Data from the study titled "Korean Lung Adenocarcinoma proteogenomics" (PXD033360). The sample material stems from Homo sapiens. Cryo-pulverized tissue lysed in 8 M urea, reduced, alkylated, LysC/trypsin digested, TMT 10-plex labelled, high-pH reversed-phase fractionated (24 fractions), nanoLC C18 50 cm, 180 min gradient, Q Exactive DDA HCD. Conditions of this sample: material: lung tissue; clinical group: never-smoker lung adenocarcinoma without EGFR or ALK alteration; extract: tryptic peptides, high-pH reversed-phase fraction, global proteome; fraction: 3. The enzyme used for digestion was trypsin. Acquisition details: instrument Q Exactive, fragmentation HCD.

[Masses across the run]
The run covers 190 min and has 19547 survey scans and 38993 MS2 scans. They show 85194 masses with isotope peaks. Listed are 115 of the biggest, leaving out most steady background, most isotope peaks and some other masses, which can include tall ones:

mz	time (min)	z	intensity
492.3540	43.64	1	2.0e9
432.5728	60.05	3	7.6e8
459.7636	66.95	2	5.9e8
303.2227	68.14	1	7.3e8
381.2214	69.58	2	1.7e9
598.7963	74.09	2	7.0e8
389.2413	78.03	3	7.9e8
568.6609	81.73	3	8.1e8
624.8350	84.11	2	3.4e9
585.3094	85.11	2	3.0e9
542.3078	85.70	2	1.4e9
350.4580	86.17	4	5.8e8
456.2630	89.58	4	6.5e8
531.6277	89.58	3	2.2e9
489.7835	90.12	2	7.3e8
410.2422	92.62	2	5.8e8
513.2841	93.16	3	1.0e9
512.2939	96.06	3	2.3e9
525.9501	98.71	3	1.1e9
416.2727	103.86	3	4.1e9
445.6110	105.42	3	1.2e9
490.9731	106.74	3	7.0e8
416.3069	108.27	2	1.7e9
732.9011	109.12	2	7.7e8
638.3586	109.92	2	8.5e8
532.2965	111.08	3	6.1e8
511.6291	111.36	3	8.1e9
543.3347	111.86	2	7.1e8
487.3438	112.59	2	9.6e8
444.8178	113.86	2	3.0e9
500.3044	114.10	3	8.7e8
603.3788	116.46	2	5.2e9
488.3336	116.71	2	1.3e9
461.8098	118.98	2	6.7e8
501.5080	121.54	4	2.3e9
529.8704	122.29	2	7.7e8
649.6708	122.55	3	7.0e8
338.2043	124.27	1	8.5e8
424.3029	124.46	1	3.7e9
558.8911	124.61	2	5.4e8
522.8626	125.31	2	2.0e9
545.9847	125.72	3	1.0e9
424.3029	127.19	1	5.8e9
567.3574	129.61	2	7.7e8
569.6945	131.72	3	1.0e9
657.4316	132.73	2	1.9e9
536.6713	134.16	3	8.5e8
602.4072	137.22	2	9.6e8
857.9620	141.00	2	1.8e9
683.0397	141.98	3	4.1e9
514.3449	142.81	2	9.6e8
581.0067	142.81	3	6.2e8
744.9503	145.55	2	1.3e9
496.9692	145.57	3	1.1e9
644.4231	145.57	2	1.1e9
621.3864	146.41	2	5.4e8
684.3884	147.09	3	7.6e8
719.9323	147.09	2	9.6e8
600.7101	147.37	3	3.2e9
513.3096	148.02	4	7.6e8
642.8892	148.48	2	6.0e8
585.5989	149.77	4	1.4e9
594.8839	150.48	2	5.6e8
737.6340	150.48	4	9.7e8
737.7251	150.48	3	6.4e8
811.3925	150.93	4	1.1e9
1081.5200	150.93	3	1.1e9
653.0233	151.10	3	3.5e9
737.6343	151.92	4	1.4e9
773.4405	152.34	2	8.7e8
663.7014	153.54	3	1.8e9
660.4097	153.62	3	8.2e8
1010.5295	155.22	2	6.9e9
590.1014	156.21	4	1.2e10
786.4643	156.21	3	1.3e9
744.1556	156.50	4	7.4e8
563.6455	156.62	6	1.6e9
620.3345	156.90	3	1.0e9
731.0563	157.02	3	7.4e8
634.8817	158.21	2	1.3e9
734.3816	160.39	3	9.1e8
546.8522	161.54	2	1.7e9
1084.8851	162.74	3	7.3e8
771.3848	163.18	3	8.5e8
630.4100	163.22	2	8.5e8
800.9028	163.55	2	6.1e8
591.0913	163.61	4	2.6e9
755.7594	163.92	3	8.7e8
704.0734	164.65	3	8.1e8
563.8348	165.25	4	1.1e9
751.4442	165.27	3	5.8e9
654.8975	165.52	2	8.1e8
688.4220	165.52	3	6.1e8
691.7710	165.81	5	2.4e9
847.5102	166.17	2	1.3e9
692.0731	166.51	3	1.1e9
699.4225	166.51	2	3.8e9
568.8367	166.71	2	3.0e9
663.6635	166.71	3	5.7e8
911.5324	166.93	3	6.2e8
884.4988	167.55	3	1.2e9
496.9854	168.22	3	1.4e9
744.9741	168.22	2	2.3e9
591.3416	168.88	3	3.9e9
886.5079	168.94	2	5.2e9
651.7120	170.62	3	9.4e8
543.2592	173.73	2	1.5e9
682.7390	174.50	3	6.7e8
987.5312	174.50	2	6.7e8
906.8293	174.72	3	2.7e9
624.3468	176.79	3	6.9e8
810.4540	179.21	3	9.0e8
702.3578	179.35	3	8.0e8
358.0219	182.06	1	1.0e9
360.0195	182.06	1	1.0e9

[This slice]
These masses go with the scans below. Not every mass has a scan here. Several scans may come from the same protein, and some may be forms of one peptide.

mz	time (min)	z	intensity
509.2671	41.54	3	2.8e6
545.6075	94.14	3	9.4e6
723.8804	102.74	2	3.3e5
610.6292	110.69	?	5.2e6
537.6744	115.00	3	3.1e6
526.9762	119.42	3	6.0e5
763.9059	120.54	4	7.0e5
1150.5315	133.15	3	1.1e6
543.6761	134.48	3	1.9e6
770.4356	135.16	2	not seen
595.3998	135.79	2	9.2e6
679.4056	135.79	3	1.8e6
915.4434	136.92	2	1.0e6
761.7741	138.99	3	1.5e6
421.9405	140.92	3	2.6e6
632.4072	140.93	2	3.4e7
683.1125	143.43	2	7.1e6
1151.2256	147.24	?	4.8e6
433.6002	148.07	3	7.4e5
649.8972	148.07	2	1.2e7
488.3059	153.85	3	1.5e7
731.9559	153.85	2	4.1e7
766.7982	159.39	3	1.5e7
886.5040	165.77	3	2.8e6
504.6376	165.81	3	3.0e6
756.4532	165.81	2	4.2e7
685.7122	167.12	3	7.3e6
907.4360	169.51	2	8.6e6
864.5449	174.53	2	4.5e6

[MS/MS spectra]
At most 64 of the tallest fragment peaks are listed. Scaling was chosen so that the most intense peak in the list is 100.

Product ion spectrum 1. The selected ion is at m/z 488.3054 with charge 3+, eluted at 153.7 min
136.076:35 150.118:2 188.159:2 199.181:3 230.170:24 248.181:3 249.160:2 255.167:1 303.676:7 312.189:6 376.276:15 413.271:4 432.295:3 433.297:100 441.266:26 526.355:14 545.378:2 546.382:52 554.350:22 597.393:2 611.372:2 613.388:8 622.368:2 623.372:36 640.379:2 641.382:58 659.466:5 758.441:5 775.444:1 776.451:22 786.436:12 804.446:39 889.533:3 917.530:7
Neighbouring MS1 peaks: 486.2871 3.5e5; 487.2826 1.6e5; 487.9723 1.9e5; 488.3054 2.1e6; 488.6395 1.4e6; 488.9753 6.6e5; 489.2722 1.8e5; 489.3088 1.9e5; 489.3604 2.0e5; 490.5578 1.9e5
Putative peptide: [+229.1629]-PNLSYIIGK[+229.1629]
Estimated confidence: 99%
Competing matches: none close
Peak annotations: 136.076: imm Y, 230.170: intact tag, 376.276: y1, 413.271: a2, 433.297: y2, 441.266: b2, 526.355: a3, 546.382: y3, 554.350: b3, 613.388: a4, 623.372: b4-H2O, 641.382: b4, 659.466: y4, 776.451: a5, 786.436: b5-H2O, 804.446: b5, 889.533: a6, 917.530: b6

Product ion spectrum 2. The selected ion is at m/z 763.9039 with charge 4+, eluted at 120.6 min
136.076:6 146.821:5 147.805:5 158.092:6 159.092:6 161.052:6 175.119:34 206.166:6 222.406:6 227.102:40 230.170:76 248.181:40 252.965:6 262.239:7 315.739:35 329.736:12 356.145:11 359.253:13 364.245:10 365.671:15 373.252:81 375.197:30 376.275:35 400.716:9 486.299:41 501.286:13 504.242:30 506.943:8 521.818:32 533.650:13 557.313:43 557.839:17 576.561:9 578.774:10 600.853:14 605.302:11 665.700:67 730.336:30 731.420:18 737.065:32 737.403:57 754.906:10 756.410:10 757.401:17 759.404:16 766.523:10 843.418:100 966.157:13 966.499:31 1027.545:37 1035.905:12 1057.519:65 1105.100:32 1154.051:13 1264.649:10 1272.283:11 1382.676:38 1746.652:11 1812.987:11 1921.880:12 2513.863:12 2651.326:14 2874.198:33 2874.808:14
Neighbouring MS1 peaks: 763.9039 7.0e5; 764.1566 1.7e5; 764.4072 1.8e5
Putative peptide: [+229.1629]-K[+229.1629]ASPEAASTPRDPIDVDLPEEAER with an M+1 precursor
Estimated confidence: 99%
Competing matches: none close
Peak annotations: 158.092: y1-NH3, 175.119: y1, 227.102: internal PE, 230.170: intact tag, 329.736: b2++, 356.145: internal PEE, 364.245: b3-H2O++, 365.671: y6++, 373.252: b3++, 375.197: y3, 486.299: b5++, 504.242: y4, 521.818: b6++, 557.313: b12+++, 600.853: b8++, 665.700: b15+++, 730.336: y6, 737.065: b17+++, 737.403: b17+++ 13C, 759.404: precursor-NH3++++, 843.418: y7, 1057.519: y9, 1105.100: b17++, 1154.051: y21++, 1382.676: y12

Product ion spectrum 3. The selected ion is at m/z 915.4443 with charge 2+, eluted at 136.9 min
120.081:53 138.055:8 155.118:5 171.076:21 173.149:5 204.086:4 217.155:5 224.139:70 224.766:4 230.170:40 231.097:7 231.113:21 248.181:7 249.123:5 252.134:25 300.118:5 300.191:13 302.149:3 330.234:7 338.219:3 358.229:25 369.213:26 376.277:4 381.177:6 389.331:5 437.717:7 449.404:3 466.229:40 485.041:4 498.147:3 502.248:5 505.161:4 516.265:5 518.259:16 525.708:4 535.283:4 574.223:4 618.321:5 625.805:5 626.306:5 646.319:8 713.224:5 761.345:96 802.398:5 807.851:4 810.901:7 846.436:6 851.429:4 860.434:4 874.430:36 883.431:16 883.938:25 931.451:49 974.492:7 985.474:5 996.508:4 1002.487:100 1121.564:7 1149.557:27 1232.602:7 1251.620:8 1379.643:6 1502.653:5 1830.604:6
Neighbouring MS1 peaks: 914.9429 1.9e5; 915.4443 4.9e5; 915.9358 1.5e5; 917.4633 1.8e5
Putative peptide: [+229.1629]-QC[+57.0215]QDLGAFTESM[+15.9949]VV
Estimated confidence: 90%
Competing matches: none close
Peak annotations: 120.081: imm F, 217.155: y2, 230.170: intact tag, 231.097: internal TE, 231.113: internal FT-H2O, 249.123: internal FT, 300.191: y3-CH4SO, 330.234: a1, 358.229: b1, 516.265: y5-CH4SO, 518.259: b2, 618.321: a3, 646.319: b3, 761.345: b4, 846.436: a5, 874.430: b5, 883.431: precursor-CH4SO++, 883.938: precursor-CH4SO++ 13C, 931.451: b6, 974.492: a7, 1002.487: b7, 1121.564: a8, 1149.557: b8, 1232.602: b9-H2O, 1379.643: b10

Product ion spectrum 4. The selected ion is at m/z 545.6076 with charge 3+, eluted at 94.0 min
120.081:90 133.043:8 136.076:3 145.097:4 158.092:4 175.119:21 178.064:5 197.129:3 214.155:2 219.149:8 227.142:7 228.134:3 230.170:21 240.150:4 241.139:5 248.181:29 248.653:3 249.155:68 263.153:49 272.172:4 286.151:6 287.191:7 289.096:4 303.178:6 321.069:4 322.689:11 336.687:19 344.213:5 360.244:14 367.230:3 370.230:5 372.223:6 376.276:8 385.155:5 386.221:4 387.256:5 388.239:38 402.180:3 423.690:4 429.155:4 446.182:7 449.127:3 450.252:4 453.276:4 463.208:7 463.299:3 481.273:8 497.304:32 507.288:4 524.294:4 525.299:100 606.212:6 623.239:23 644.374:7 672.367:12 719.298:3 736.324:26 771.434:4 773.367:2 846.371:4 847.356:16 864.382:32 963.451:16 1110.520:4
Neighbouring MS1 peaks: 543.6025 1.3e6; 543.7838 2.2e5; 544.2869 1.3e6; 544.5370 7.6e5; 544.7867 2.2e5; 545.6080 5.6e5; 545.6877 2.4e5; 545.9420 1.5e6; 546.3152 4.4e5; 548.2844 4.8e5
Putative peptide: [+229.1629]-GTHFVQLC[+57.0215]C[+57.0215]QR
Estimated confidence: 99%
Competing matches: none close
Peak annotations: 120.081: imm F, 133.043: imm C(cam), 158.092: y1-NH3, 175.119: y1, 228.134: internal VQ, 230.170: intact tag, 263.153: b3++, 286.151: y2-NH3, 287.191: b1, 289.096: internal C[+57.0215]Q, 303.178: y2, 321.069: internal C[+57.0215]C[+57.0215], 336.687: b4++, 360.244: a2, 370.230: b2-H2O, 386.221: b5++, 388.239: b2, 402.180: internal QLC[+57.0215], 446.182: y3-NH3, 449.127: internal C[+57.0215]C[+57.0215]Q, 450.252: b6++, 463.208: y3, 497.304: a3, 507.288: b3-H2O, 525.299: b3, 606.212: y4-NH3, 623.239: y4, 644.374: a4, 672.367: b4, 719.298: y5-NH3, 736.324: y5, 771.434: b5, 847.356: y6-NH3, 864.382: y6, 963.451: y7, 1110.520: y8

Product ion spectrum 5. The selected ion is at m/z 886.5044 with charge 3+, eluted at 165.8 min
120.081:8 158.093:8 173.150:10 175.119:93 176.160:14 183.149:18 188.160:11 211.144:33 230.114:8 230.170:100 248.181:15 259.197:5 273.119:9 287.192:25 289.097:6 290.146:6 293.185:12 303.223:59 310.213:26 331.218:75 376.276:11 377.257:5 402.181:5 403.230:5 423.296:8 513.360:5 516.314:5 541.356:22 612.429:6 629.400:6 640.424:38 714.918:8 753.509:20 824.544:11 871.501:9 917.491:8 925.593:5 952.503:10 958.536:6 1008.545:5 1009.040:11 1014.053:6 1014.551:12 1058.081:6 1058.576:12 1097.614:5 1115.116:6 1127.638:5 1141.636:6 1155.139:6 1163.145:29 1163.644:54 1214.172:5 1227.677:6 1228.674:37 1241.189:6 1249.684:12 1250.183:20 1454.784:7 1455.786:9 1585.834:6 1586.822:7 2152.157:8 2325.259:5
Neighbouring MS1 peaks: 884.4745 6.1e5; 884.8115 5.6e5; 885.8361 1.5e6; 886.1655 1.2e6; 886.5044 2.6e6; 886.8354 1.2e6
Putative peptide: [+229.1629]-TPLVLATQMSRPTIC[+57.0215]QLLIDR with an M+2 precursor
Estimated confidence: 99%
Competing matches: none close
Peak annotations: 158.093: y1-NH3, 175.119: y1, 183.149: internal PL-CO, 211.144: internal PL, 230.114: internal TQ, 230.170: intact tag, 273.119: y2-NH3, 289.097: internal C[+57.0215]Q, 290.146: y2, 303.223: a1, 310.213: internal PLV, 331.218: b1, 402.181: internal IC[+57.0215]Q, 403.230: y3, 423.296: internal PLVL, 513.360: a3, 516.314: y4, 541.356: b3, 612.429: a4, 629.400: y5, 640.424: b4, 753.509: b5, 824.544: b6, 917.491: y7, 925.593: b7, 1008.545: y17++, 1009.040: y17++ 13C, 1014.053: b16++, 1014.551: b16++ 13C, 1058.081: y18++, 1058.576: y18++ 13C, 1163.145: y20++, 1163.644: y20++ 13C, 1228.674: y10, 1241.189: b20++, 1454.784: y12-NH3, 1455.786: y12-NH3 13C, 1585.834: y13-NH3

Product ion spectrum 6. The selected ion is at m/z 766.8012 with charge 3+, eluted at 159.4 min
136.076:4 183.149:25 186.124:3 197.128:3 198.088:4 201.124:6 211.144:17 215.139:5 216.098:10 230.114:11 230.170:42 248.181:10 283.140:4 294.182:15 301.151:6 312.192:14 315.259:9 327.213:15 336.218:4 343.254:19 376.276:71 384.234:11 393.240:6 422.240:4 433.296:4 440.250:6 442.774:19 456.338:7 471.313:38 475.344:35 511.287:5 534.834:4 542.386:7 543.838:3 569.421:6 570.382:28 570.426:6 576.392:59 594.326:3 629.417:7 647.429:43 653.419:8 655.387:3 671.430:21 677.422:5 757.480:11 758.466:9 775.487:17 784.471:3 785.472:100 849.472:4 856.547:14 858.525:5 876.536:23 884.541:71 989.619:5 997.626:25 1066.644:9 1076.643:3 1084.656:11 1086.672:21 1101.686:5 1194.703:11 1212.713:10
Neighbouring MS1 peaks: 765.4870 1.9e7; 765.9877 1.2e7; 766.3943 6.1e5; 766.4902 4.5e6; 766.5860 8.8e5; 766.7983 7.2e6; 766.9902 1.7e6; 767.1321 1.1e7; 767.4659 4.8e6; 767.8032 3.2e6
Putative peptide: [+229.1629]-LQVTNVLSQPLTQATVK[+229.1629]
Estimated confidence: 99%
Competing matches: none close
Peak annotations: 183.149: internal PL-CO, 197.128: internal LT-H2O, 198.088: internal TN-H2O, 201.124: internal VT, 211.144: internal PL, 215.139: internal LT, 216.098: internal TN, 230.114: internal TQ, 230.170: intact tag, 283.140: internal TQA-H2O, 294.182: internal PLT-H2O, 301.151: internal TQA, 312.192: internal PLT, 315.259: a1, 343.254: b1, 376.276: y1, 440.250: internal QPLT, 471.313: b2, 475.344: y2, 511.287: internal PLTQA, 534.834: y8-H2O++, 542.386: a3, 543.838: y8++, 570.382: b3, 576.392: y3, 629.417: y4-H2O, 647.429: y4, 653.419: b4-H2O, 671.430: b4, 757.480: y5-H2O, 758.466: y5-NH3, 775.487: y5, 785.472: b5, 856.547: a6, 858.525: y6-H2O, 876.536: y6, 884.541: b6, 989.619: y7, 997.626: b7, 1066.644: b8-H2O, 1084.656: b8, 1086.672: y8, 1194.703: b9-H2O, 1212.713: b9

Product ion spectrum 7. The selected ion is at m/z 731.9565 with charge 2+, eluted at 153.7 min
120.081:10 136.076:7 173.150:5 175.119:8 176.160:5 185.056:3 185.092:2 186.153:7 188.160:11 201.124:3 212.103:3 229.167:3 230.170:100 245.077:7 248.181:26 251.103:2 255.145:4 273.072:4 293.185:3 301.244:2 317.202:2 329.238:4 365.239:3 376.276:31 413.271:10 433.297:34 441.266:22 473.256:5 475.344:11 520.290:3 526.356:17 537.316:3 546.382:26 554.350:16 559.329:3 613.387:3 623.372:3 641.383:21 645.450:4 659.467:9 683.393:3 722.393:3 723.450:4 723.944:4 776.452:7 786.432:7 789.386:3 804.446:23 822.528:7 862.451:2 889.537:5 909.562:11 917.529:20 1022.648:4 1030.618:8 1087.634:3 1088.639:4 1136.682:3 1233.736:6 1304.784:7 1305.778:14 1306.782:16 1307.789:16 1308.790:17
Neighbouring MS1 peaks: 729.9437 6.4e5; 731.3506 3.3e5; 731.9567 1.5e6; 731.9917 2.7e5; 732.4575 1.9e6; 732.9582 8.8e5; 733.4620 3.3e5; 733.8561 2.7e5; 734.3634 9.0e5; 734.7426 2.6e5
Same neutral mass as scan 1, in a different charge state and at about the same time. Shared peaks include that scan's b3, b4, b5, b6, y1, y2, y3 and y4.
Putative peptide: [+229.1629]-PNLSYIIGK[+229.1629]
Estimated confidence: 99%
Competing matches: none close
Peak annotations: 136.076: imm Y, 201.124: internal LS, 230.170: intact tag, 251.103: internal SY, 376.276: y1, 413.271: a2, 433.297: y2, 441.266: b2, 526.356: a3, 546.382: y3, 554.350: b3, 613.387: a4, 623.372: b4-H2O, 641.383: b4, 659.467: y4, 776.452: a5, 786.432: b5-H2O, 804.446: b5, 822.528: y5, 889.537: a6, 909.562: y6, 917.529: b6, 1022.648: y7, 1030.618: b7, 1087.634: b8, 1088.639: b8 13C, 1136.682: y8

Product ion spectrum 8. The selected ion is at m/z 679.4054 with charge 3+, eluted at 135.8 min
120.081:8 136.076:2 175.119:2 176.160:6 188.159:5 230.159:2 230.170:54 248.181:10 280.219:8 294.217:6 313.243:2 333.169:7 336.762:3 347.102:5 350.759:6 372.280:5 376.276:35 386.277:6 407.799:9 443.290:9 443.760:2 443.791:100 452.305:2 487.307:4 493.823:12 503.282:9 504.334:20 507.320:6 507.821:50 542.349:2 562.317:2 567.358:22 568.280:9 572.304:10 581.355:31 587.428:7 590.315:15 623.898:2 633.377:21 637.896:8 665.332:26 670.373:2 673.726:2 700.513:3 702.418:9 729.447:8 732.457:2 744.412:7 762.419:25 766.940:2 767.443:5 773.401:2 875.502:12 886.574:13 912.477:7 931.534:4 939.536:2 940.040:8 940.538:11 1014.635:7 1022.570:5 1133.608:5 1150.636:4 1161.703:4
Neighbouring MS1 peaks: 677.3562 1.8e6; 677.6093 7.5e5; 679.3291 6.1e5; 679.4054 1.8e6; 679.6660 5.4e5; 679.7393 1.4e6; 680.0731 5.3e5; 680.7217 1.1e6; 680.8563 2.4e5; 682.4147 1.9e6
Putative peptide: [+229.1629]-K[+229.1629]LADQFLEEQK[+229.1629]
Estimated confidence: 99%
Competing matches: none close
Peak annotations: 120.081: imm F, 230.170: intact tag, 294.217: b1++, 350.759: b2++, 376.276: y1, 386.277: b3++, 443.791: b4++, 487.307: y2-NH3, 504.334: y2, 507.821: b5++, 581.355: b6++, 587.428: b1, 633.377: y3, 637.896: b7++, 673.726: precursor-NH3+++, 700.513: b2, 702.418: b8++, 744.412: y4-H2O, 762.419: y4, 766.940: b9++, 875.502: y5, 886.574: b4, 1014.635: b5, 1022.570: y6, 1133.608: y7-NH3, 1150.636: y7, 1161.703: b6

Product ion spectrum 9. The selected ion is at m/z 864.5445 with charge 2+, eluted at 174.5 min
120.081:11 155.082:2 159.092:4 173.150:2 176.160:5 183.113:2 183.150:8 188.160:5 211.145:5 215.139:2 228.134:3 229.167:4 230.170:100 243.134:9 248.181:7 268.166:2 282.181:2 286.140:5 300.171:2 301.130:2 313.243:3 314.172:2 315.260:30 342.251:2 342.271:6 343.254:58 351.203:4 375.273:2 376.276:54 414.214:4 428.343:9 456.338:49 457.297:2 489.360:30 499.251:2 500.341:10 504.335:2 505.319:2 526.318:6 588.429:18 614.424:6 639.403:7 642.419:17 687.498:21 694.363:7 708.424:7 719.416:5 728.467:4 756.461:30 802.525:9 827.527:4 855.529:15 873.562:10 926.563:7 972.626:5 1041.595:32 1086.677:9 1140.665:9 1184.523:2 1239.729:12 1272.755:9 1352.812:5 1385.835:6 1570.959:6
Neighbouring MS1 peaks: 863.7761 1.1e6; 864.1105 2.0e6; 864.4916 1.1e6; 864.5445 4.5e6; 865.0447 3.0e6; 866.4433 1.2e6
Putative peptide: [+229.1629]-ILWNVADVVIK[+229.1629]
Estimated confidence: 99%
Competing matches: none close
Peak annotations: 159.092: imm W, 230.170: intact tag, 286.140: internal VAD, 300.171: internal LW, 301.130: internal WN, 314.172: internal DVV, 315.260: a1, 343.254: b1, 376.276: y1, 414.214: internal LWN, 428.343: a2, 456.338: b2, 489.360: y2, 588.429: y3, 614.424: a3, 642.419: b3, 687.498: y4, 728.467: a4, 756.461: b4, 802.525: y5, 855.529: b5, 873.562: y6, 926.563: b6, 972.626: y7, 1041.595: b7, 1086.677: y8, 1140.665: b8, 1239.729: b9, 1272.755: y9, 1352.812: b10, 1385.835: y10

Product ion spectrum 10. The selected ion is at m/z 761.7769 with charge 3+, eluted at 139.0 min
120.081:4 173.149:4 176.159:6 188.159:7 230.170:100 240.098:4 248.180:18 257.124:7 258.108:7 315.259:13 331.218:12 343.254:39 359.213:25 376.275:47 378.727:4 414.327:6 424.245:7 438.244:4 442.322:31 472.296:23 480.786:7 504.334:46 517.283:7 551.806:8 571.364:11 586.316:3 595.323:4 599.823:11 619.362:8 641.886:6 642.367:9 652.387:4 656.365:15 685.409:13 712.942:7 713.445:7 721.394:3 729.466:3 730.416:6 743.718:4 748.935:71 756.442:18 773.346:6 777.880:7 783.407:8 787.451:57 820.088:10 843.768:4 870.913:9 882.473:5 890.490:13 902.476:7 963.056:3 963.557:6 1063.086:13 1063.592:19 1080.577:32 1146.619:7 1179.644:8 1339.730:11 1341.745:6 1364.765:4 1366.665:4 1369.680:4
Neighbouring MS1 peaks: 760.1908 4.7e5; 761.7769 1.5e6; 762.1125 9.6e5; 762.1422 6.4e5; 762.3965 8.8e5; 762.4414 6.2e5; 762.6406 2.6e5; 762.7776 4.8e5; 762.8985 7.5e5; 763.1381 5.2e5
Putative peptide: [+229.1629]-ELVNAVATVRVDPADGAK[+229.1629]
Estimated confidence: 99%
Competing matches: none close
Peak annotations: 230.170: intact tag, 331.218: a1, 359.213: b1, 376.275: y1, 472.296: b2, 504.334: y3, 571.364: b3, 619.362: y4, 641.886: b10++, 685.409: b4, 748.935: b12++, 756.442: b5, 787.451: y6, 890.490: b15++, 902.476: y7, 963.056: y17++, 963.557: y17++ 13C
Probably mixed in: [+229.1629]-IVPTVYEDK[+229.1629]/2 at m/z 761.45, with 442.322: b2, 783.407: y4, 882.473: y5, 1080.577: y7, 1146.619: b8, 1179.644: y8

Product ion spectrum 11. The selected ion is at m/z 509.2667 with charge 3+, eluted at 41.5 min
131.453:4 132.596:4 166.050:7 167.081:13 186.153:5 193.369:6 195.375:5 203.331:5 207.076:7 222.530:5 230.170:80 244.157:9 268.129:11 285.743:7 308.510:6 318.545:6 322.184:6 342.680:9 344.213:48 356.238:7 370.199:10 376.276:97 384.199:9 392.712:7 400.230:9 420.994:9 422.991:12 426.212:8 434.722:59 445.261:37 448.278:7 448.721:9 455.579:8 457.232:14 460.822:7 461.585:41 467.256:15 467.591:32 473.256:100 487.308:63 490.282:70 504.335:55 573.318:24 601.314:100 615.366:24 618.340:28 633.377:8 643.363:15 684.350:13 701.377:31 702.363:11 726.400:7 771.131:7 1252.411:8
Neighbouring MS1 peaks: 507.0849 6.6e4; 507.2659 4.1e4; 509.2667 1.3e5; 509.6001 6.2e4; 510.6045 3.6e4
Putative peptide: no confident match

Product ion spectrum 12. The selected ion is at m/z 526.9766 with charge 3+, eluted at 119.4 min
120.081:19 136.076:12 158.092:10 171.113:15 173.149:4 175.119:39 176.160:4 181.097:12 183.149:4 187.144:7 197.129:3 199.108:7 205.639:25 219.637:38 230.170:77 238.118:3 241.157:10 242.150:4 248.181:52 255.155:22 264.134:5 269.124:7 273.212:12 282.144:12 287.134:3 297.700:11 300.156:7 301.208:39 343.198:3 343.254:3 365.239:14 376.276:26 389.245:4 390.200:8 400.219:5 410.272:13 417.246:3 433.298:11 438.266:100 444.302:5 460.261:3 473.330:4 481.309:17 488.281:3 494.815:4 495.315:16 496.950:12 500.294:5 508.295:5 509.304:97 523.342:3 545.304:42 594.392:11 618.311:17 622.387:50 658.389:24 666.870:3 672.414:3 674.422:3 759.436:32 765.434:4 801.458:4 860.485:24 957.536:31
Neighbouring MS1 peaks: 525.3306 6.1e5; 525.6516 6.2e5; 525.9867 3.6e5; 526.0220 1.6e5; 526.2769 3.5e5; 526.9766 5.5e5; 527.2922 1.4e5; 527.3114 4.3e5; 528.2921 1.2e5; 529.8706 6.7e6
Putative peptide: [+229.1629]-AHALPTTLGALER
Estimated confidence: 99%
Competing matches: none close
Peak annotations: 158.092: y1-NH3, 171.113: internal LG, 175.119: y1, 181.097: internal PT-H2O, 199.108: internal PT, 219.637: b2++, 230.170: intact tag, 242.150: internal LGA, 255.155: b3++, 273.212: a1, 282.144: internal PTT-H2O, 287.134: y2-NH3, 300.156: internal PTT, 301.208: b1, 343.198: internal TLGA, 400.219: y3-NH3, 410.272: a2, 417.246: y3, 438.266: b2, 481.309: a3, 488.281: y4, 509.304: b3, 545.304: y5, 594.392: a4, 622.387: b4, 658.389: y6, 759.436: y7, 860.485: y8, 957.536: y9

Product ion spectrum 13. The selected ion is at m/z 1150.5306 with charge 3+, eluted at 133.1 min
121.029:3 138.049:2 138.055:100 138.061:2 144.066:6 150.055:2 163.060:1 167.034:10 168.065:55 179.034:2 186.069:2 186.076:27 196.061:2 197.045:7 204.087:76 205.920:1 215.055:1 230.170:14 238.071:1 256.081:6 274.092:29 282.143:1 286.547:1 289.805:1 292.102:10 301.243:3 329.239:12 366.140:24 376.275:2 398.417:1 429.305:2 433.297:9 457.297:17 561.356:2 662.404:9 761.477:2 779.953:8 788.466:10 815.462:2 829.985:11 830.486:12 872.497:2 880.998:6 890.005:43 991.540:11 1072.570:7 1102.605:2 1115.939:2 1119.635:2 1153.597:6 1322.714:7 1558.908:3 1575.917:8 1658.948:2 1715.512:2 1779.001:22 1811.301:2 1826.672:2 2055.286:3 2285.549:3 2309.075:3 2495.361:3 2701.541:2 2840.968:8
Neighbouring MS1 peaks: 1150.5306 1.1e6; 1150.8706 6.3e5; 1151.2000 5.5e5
Putative peptide: [+229.1629]-VQPFN[+1872.6505]VTQGK[+229.1629] with an M+1 precursor
Estimated confidence: 90%
Competing matches: none close
Peak annotations: 138.055: ox HexNAc fragment, 144.066: ox HexNAc fragment, 168.065: ox HexNAc-2H2O, 186.076: ox HexNAc-H2O, 204.087: ox HexNAc, 230.170: intact tag, 274.092: ox NeuAc-H2O, 292.102: ox NeuAc, 301.243: a1, 329.239: b1, 366.140: ox HexHexNAc, 376.275: y1, 429.305: a2, 433.297: y2, 457.297: b2, 561.356: y3, 662.404: y4, 761.477: y5, 788.466: Y0++, 815.462: b5, 890.005: Y1++, 991.540: Y2++, 1072.570: Y3++, 1102.605: y8-NH3, 1119.635: y8, 1153.597: Y4++, 1575.917: Y0, 1779.001: Y1

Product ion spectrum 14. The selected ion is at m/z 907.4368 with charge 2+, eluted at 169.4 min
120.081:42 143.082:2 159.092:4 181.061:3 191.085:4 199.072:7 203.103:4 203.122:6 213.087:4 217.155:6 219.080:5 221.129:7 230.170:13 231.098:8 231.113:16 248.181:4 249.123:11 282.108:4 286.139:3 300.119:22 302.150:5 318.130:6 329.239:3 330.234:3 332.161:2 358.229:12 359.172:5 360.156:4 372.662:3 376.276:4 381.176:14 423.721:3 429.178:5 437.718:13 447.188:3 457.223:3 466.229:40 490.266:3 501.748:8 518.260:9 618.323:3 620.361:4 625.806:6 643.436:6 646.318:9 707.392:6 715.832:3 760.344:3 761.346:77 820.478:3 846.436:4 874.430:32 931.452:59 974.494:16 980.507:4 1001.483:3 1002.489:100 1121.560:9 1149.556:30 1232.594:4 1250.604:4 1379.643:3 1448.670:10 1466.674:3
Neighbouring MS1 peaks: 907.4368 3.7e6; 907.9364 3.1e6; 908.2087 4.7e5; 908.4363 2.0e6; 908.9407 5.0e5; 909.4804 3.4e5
Against scan 3, the neutral mass is about 16.02 Da lighter. Recurring here: scan 3's b3, b4, b5, b6, b7, b8, b10 and y2.
Putative peptide: [+229.1629]-QC[+57.0215]QDLGAFTESMVV
Estimated confidence: 99%
Competing matches: none close
Peak annotations: 120.081: imm F, 191.085: internal SM-CO, 203.103: internal TE-CO, 213.087: internal TE-H2O, 217.155: y2, 219.080: internal SM, 221.129: internal FT-CO, 230.170: intact tag, 231.098: internal TE, 231.113: internal FT-H2O, 249.123: internal FT, 286.139: internal DLG, 300.119: internal TES-H2O, 318.130: internal TES, 330.234: a1, 358.229: b1, 447.188: internal ESMV, 490.266: a2, 518.260: b2, 618.323: a3, 646.318: b3, 761.346: b4, 846.436: a5, 874.430: b5, 931.452: b6, 974.494: a7, 1002.489: b7, 1121.560: a8, 1149.556: b8, 1232.594: b9-H2O, 1250.604: b9, 1379.643: b10, 1448.670: b11-H2O, 1466.674: b11

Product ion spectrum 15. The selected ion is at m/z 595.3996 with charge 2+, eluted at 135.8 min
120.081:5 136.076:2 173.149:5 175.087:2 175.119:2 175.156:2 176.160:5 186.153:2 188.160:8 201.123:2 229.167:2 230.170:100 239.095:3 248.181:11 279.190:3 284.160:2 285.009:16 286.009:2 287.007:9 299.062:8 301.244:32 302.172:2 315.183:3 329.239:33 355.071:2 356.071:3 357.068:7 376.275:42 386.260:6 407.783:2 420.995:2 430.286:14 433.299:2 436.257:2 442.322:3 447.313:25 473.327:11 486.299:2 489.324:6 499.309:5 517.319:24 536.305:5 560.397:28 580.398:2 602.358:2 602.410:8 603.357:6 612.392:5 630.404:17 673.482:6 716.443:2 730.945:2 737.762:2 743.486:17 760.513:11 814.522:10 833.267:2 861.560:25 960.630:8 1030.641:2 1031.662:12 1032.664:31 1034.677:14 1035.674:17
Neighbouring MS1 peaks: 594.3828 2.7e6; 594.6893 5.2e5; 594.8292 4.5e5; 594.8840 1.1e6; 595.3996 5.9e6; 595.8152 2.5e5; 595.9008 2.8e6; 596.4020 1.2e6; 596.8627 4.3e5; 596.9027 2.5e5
Putative peptide: [+229.1629]-VTSILAK[+229.1629]
Estimated confidence: 99%
Competing matches: none close
Peak annotations: 201.123: internal SI, 230.170: intact tag, 284.160: internal TSI-H2O, 301.244: a1, 302.172: internal TSI, 329.239: b1, 376.275: y1, 430.286: b2, 447.313: y2, 489.324: a3, 499.309: b3-H2O, 517.319: b3, 560.397: y3, 602.410: a4, 612.392: b4-H2O, 630.404: b4, 673.482: y4, 743.486: b5, 760.513: y5, 814.522: b6, 861.560: y6

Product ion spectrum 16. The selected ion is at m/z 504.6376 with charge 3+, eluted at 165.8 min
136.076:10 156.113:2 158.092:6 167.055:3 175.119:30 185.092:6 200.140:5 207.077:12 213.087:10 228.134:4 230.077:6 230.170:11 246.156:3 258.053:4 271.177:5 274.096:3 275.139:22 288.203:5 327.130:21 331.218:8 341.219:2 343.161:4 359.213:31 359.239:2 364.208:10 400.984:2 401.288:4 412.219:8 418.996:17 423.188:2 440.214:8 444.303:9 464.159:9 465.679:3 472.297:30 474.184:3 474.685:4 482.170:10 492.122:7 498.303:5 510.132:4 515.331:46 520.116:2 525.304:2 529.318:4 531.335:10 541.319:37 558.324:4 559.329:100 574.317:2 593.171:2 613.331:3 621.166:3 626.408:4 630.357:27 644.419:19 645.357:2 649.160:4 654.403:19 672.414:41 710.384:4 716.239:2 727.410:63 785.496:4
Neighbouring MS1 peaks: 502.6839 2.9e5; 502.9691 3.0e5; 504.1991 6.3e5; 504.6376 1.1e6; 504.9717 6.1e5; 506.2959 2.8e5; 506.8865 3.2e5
Putative peptide: [+229.1629]-EISLLPDNLLR
Estimated confidence: 99%
Competing matches: none close
Peak annotations: 158.092: y1-NH3, 175.119: y1, 185.092: internal PD-CO, 200.140: internal NL-CO, 213.087: internal PD, 228.134: internal NL, 230.077: internal DN, 230.170: intact tag, 271.177: y2-NH3, 288.203: y2, 327.130: internal PDN, 331.218: a1, 341.219: internal NLL, 343.161: internal DNL, 359.213: b1, 364.208: y6++, 401.288: y3, 440.214: internal LPDN, 444.303: a2, 472.297: b2, 498.303: y4-NH3, 515.331: y4, 531.335: a3, 541.319: b3-H2O, 559.329: b3, 613.331: y5-NH3, 630.357: y5, 644.419: a4, 654.403: b4-H2O, 672.414: b4, 710.384: y6-NH3, 727.410: y6, 785.496: b5

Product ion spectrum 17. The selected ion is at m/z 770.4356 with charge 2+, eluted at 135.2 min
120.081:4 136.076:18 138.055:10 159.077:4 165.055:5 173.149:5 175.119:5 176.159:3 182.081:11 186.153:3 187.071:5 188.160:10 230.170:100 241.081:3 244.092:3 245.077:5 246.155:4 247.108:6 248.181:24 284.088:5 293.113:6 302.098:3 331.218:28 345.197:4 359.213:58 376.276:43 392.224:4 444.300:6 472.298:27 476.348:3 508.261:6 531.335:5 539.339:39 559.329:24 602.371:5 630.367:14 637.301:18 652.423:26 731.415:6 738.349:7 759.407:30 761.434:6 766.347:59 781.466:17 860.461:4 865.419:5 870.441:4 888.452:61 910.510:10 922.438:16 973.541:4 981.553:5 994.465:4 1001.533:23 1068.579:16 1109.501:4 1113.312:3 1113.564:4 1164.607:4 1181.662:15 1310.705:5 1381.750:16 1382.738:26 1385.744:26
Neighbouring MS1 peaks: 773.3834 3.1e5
Putative peptide: [+229.1629]-ELSAEELYK[+229.1629]
Estimated confidence: 99%
Competing matches: none close
Peak annotations: 136.076: imm Y, 159.077: internal SA, 230.170: intact tag, 331.218: a1, 359.213: b1, 376.276: y1, 444.300: a2, 472.298: b2, 531.335: a3, 539.339: y2, 559.329: b3, 602.371: a4, 630.367: b4, 652.423: y3, 731.415: a5, 759.407: b5, 761.434: precursor-H2O++, 781.466: y4, 860.461: a6, 870.441: b6-H2O, 888.452: b6, 910.510: y5, 973.541: a7, 981.553: y6, 1001.533: b7, 1068.579: y7, 1164.607: b8, 1181.662: y8

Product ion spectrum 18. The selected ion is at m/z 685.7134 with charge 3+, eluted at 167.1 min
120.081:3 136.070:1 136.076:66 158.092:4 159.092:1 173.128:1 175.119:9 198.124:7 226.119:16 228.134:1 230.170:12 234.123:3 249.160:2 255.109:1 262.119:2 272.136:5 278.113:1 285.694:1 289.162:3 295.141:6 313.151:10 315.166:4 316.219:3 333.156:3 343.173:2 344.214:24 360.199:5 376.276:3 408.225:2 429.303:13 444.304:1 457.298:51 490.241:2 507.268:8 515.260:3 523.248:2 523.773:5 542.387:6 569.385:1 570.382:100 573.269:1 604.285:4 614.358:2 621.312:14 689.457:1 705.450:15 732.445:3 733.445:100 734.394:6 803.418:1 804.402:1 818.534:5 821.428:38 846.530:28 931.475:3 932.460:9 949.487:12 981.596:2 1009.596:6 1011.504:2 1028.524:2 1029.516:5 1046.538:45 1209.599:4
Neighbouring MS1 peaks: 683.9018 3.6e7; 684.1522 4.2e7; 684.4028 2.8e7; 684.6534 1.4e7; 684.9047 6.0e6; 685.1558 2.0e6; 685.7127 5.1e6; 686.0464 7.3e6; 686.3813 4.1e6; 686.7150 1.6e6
Putative peptide: [+229.1629]-NLLYIYPQSLNFANR
Estimated confidence: 99%
Competing matches: none close
Peak annotations: 120.081: imm F, 136.076: imm Y, 158.092: y1-NH3, 175.119: y1, 198.124: internal PQ-CO, 226.119: internal PQ, 228.134: internal LN, 230.170: intact tag, 234.123: internal NF-CO, 262.119: internal NF, 272.136: y2-NH3, 289.162: y2, 295.141: internal PQS-H2O, 313.151: internal PQS, 315.166: internal SLN, 316.219: a1, 333.156: internal NFA, 343.173: y3-NH3, 344.214: b1, 360.199: y3, 429.303: a2, 457.298: b2, 490.241: y4-NH3, 507.268: y4, 515.260: y9-NH3++, 523.773: y9++, 542.387: a3, 570.382: b3, 604.285: y5-NH3, 621.312: y5, 705.450: a4, 733.445: b4, 734.394: y6, 803.418: y7-H2O, 804.402: y7-NH3, 818.534: a5, 821.428: y7, 846.530: b5, 931.475: y8-H2O, 932.460: y8-NH3, 949.487: y8, 981.596: a6, 1009.596: b6, 1028.524: y9-H2O, 1029.516: y9-NH3, 1046.538: y9, 1209.599: y10

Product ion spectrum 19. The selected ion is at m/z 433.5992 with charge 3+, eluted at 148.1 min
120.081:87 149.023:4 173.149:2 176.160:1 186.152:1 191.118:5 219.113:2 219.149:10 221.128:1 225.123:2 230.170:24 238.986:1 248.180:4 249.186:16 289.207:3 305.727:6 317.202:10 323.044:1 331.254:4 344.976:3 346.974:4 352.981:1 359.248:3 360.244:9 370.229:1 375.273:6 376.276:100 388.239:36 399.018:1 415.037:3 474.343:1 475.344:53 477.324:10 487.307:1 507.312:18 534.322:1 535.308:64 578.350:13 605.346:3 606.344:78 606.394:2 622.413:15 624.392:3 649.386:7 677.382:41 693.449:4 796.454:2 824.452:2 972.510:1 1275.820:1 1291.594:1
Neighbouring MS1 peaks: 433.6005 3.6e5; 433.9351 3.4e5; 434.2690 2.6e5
Putative peptide: [+229.1629]-SAFAAFVK[+229.1629]
Estimated confidence: 99%
Competing matches: none close
Peak annotations: 120.081: imm F, 191.118: internal AF-CO, 219.113: internal AF, 230.170: intact tag, 289.207: a1, 317.202: b1, 359.248: y1-NH3, 360.244: a2, 370.229: b2-H2O, 376.276: y1, 388.239: b2, 475.344: y2, 507.312: a3, 535.308: b3, 578.350: a4, 606.344: b4, 622.413: y3, 649.386: a5, 677.382: b5, 693.449: y4, 796.454: a6, 824.452: b6

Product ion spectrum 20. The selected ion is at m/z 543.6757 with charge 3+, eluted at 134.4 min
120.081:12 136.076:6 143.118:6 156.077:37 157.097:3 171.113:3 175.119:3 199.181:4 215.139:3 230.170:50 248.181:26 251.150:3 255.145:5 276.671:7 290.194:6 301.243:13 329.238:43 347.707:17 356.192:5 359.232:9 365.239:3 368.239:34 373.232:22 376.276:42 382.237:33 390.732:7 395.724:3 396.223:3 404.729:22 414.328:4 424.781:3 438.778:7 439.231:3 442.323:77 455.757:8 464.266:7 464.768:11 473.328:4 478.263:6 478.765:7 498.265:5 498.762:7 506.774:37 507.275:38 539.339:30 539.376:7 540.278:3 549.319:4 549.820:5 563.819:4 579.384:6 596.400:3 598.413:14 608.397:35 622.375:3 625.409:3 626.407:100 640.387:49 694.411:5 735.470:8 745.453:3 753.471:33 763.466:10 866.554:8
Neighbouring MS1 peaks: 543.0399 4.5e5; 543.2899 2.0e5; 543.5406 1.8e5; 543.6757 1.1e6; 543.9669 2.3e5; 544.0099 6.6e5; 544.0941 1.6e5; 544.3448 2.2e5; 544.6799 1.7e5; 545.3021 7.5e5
Putative peptide: [+229.1629]-VLPSHLITYK[+229.1629]
Estimated confidence: 99%
Competing matches: none close
Peak annotations: 136.076: imm Y, 215.139: internal IT, 230.170: intact tag, 251.150: internal HL, 301.243: a1, 329.238: b1, 373.232: b5-H2O++, 376.276: y1, 382.237: b5++, 414.328: a2, 424.781: y5-H2O++, 438.778: b6++, 442.323: b2, 539.339: y2, 539.376: b3, 598.413: a4, 608.397: b4-H2O, 622.375: y3-H2O, 626.407: b4, 640.387: y3, 735.470: a5, 745.453: b5-H2O, 753.471: y4, 763.466: b5, 866.554: y5

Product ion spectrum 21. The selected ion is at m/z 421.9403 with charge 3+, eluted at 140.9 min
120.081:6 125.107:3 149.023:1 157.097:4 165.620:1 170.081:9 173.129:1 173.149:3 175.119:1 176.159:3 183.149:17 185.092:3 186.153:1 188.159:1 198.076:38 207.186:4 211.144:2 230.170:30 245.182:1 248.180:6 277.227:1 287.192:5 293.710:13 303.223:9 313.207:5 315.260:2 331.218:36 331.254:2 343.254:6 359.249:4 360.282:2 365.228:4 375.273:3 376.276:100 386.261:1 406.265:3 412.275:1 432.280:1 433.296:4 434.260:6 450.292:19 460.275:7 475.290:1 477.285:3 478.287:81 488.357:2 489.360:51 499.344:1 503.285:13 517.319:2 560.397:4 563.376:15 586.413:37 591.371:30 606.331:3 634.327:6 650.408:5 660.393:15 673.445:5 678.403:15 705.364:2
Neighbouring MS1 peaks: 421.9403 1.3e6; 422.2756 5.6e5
Putative peptide: [+229.1629]-TFISPIK[+229.1629]
Estimated confidence: 99%
Competing matches: none close
Peak annotations: 120.081: imm F, 157.097: internal SP-CO, 183.149: internal PI-CO, 185.092: internal SP, 211.144: internal PI, 230.170: intact tag, 245.182: y2++, 293.710: y3++, 303.223: a1, 331.218: b1, 359.249: y1-NH3, 376.276: y1, 450.292: a2, 460.275: b2-H2O, 478.287: b2, 489.360: y2, 563.376: a3, 586.413: y3, 591.371: b3, 650.408: a4, 660.393: b4-H2O, 673.445: y4, 678.403: b4

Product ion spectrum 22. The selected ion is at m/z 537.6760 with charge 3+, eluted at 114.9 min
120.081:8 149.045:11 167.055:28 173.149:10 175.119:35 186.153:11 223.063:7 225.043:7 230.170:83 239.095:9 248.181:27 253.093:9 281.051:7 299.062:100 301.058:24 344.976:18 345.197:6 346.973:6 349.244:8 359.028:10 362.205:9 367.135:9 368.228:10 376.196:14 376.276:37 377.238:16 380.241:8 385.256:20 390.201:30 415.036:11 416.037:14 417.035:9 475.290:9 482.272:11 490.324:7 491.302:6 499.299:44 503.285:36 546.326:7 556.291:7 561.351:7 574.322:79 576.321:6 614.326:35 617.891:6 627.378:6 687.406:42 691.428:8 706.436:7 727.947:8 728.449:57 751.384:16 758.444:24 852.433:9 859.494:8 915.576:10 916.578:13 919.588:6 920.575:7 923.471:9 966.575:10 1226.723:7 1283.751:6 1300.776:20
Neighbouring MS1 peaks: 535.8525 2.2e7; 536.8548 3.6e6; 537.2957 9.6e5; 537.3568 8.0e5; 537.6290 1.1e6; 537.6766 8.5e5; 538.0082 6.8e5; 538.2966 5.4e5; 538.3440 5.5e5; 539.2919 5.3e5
Putative peptide: [+229.1629]-FLTTAK[+229.1629]DK[+229.1629]
Estimated confidence: 90%
Competing matches: none close
Peak annotations: 120.081: imm F, 230.170: intact tag, 349.244: a1, 376.276: y1, 377.238: b1, 490.324: b2, 491.302: y2, 561.351: y6++, 617.891: y7++, 919.588: y4
Probably mixed in: [+229.1629]-C[+57.0215]LALATHDNPLR/3 at m/z 537.29, with 175.119: y1, 385.256: y3, 499.299: y4, 503.285: b2, 574.322: b3, 614.326: y5, 687.406: b4, 751.384: y6, 758.444: b5, 852.433: y7, 859.494: b6, 923.471: y8

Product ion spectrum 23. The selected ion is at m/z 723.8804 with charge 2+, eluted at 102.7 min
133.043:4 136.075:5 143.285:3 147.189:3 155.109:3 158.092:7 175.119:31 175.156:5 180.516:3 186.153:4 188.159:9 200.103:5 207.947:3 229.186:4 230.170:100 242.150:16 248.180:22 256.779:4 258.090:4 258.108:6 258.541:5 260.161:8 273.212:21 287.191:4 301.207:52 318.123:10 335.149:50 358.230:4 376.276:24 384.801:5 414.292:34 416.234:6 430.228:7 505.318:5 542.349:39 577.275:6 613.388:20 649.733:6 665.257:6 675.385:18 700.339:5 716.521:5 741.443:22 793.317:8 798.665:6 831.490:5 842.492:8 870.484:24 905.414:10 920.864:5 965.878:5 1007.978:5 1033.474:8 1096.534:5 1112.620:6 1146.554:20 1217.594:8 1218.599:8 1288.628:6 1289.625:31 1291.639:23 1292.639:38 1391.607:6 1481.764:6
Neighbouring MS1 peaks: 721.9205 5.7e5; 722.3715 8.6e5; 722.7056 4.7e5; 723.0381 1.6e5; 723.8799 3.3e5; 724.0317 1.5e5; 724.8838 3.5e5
Putative peptide: [+229.1629]-ALQAQEIEC[+57.0215]R
Estimated confidence: 99%
Competing matches: none close
Peak annotations: 133.043: imm C(cam), 158.092: y1-NH3, 175.119: y1, 200.103: internal QA, 230.170: intact tag, 242.150: internal LQ, 258.108: internal QE, 273.212: a1, 301.207: b1, 318.123: y2-NH3, 335.149: y2, 414.292: b2, 542.349: b3, 577.275: y4, 613.388: b4, 741.443: b5, 842.492: a6, 870.484: b6, 905.414: y7, 1033.474: y8, 1112.620: b8, 1146.554: y9

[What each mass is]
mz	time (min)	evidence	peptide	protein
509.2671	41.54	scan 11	unassigned	-
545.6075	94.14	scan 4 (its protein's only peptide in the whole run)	[+229.1629]-GTHFVQLC[+57.0215]C[+57.0215]QR	MCCC2 (rests on one peptide)
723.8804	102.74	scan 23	[+229.1629]-ALQAQEIEC[+57.0215]R	COLGALT1
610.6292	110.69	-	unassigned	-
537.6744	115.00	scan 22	[+229.1629]-FLTTAK[+229.1629]DK[+229.1629]	C3
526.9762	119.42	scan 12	[+229.1629]-AHALPTTLGALER	COLGALT1
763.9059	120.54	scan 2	[+229.1629]-K[+229.1629]ASPEAASTPRDPIDVDLPEEAER with an M+1 precursor	PML
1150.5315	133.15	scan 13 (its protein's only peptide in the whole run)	[+229.1629]-VQPFN[+1872.6505]VTQGK[+229.1629] with an M+1 precursor	LAMP2 (rests on one peptide)
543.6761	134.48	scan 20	[+229.1629]-VLPSHLITYK[+229.1629]	SOWAHC
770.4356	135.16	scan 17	[+229.1629]-ELSAEELYK[+229.1629]	EIF4G3
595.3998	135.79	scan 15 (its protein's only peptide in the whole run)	[+229.1629]-VTSILAK[+229.1629]	UACA (rests on one peptide)
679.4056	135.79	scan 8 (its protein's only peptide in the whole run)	[+229.1629]-K[+229.1629]LADQFLEEQK[+229.1629]	GOLM2 (rests on one peptide)
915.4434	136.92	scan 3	[+229.1629]-QC[+57.0215]QDLGAFTESM[+15.9949]VV	C3
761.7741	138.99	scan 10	[+229.1629]-ELVNAVATVRVDPADGAK[+229.1629]	SOWAHC
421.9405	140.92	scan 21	[+229.1629]-TFISPIK[+229.1629]	C3
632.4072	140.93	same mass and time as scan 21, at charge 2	[+229.1629]-TFISPIK[+229.1629]	C3
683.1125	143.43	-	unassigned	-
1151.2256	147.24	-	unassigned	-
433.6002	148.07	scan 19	[+229.1629]-SAFAAFVK[+229.1629]	C3
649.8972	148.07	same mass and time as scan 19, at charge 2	[+229.1629]-SAFAAFVK[+229.1629]	C3
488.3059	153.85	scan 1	[+229.1629]-PNLSYIIGK[+229.1629]	C3
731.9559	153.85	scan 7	[+229.1629]-PNLSYIIGK[+229.1629]	C3
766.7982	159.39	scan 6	[+229.1629]-LQVTNVLSQPLTQATVK[+229.1629]	RPN2
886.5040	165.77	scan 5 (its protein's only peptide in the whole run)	[+229.1629]-TPLVLATQMSRPTIC[+57.0215]QLLIDR with an M+2 precursor	UACA (rests on one peptide)
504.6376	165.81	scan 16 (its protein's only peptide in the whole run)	[+229.1629]-EISLLPDNLLR	PDK1 (rests on one peptide)
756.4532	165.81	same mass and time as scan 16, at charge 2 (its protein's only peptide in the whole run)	[+229.1629]-EISLLPDNLLR	PDK1 (rests on one peptide)
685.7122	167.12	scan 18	[+229.1629]-NLLYIYPQSLNFANR	DOCK7
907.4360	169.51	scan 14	[+229.1629]-QC[+57.0215]QDLGAFTESMVV	C3
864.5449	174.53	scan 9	[+229.1629]-ILWNVADVVIK[+229.1629]	RPN2

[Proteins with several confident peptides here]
- Scans 1, 3, 7, 14, 19, 21 and 22: 5 peptides of Complement C3 (C3, P01024). These scans cover residues 1064-1071, 1210-1217, 1583-1589, 1616-1624 and 1645-1658 of its 1663 residues.
- Scans 5 and 15: 2 peptides of Uveal autoantigen with coiled-coil domains and ankyrin repeats (UACA, Q9BZF9). These scans cover residues 50-56 and 169-189 of its 1416 residues.
- Scans 6 and 9: 2 peptides of Dolichyl-diphosphooligosaccharide--protein glycosyltransferase subunit 2 (RPN2, P04844). These scans cover residues 290-306 and 494-504 of its 631 residues.
- Scans 10 and 20: 2 peptides of Ankyrin repeat domain-containing protein SOWAHC (SOWAHC, Q53LP3). These scans cover residues 58-75 and 418-427 of its 525 residues.
- Scans 12 and 23: 2 peptides of Procollagen galactosyltransferase 1 (COLGALT1, Q8NBJ5). These scans cover residues 64-76 and 361-370 of its 622 residues.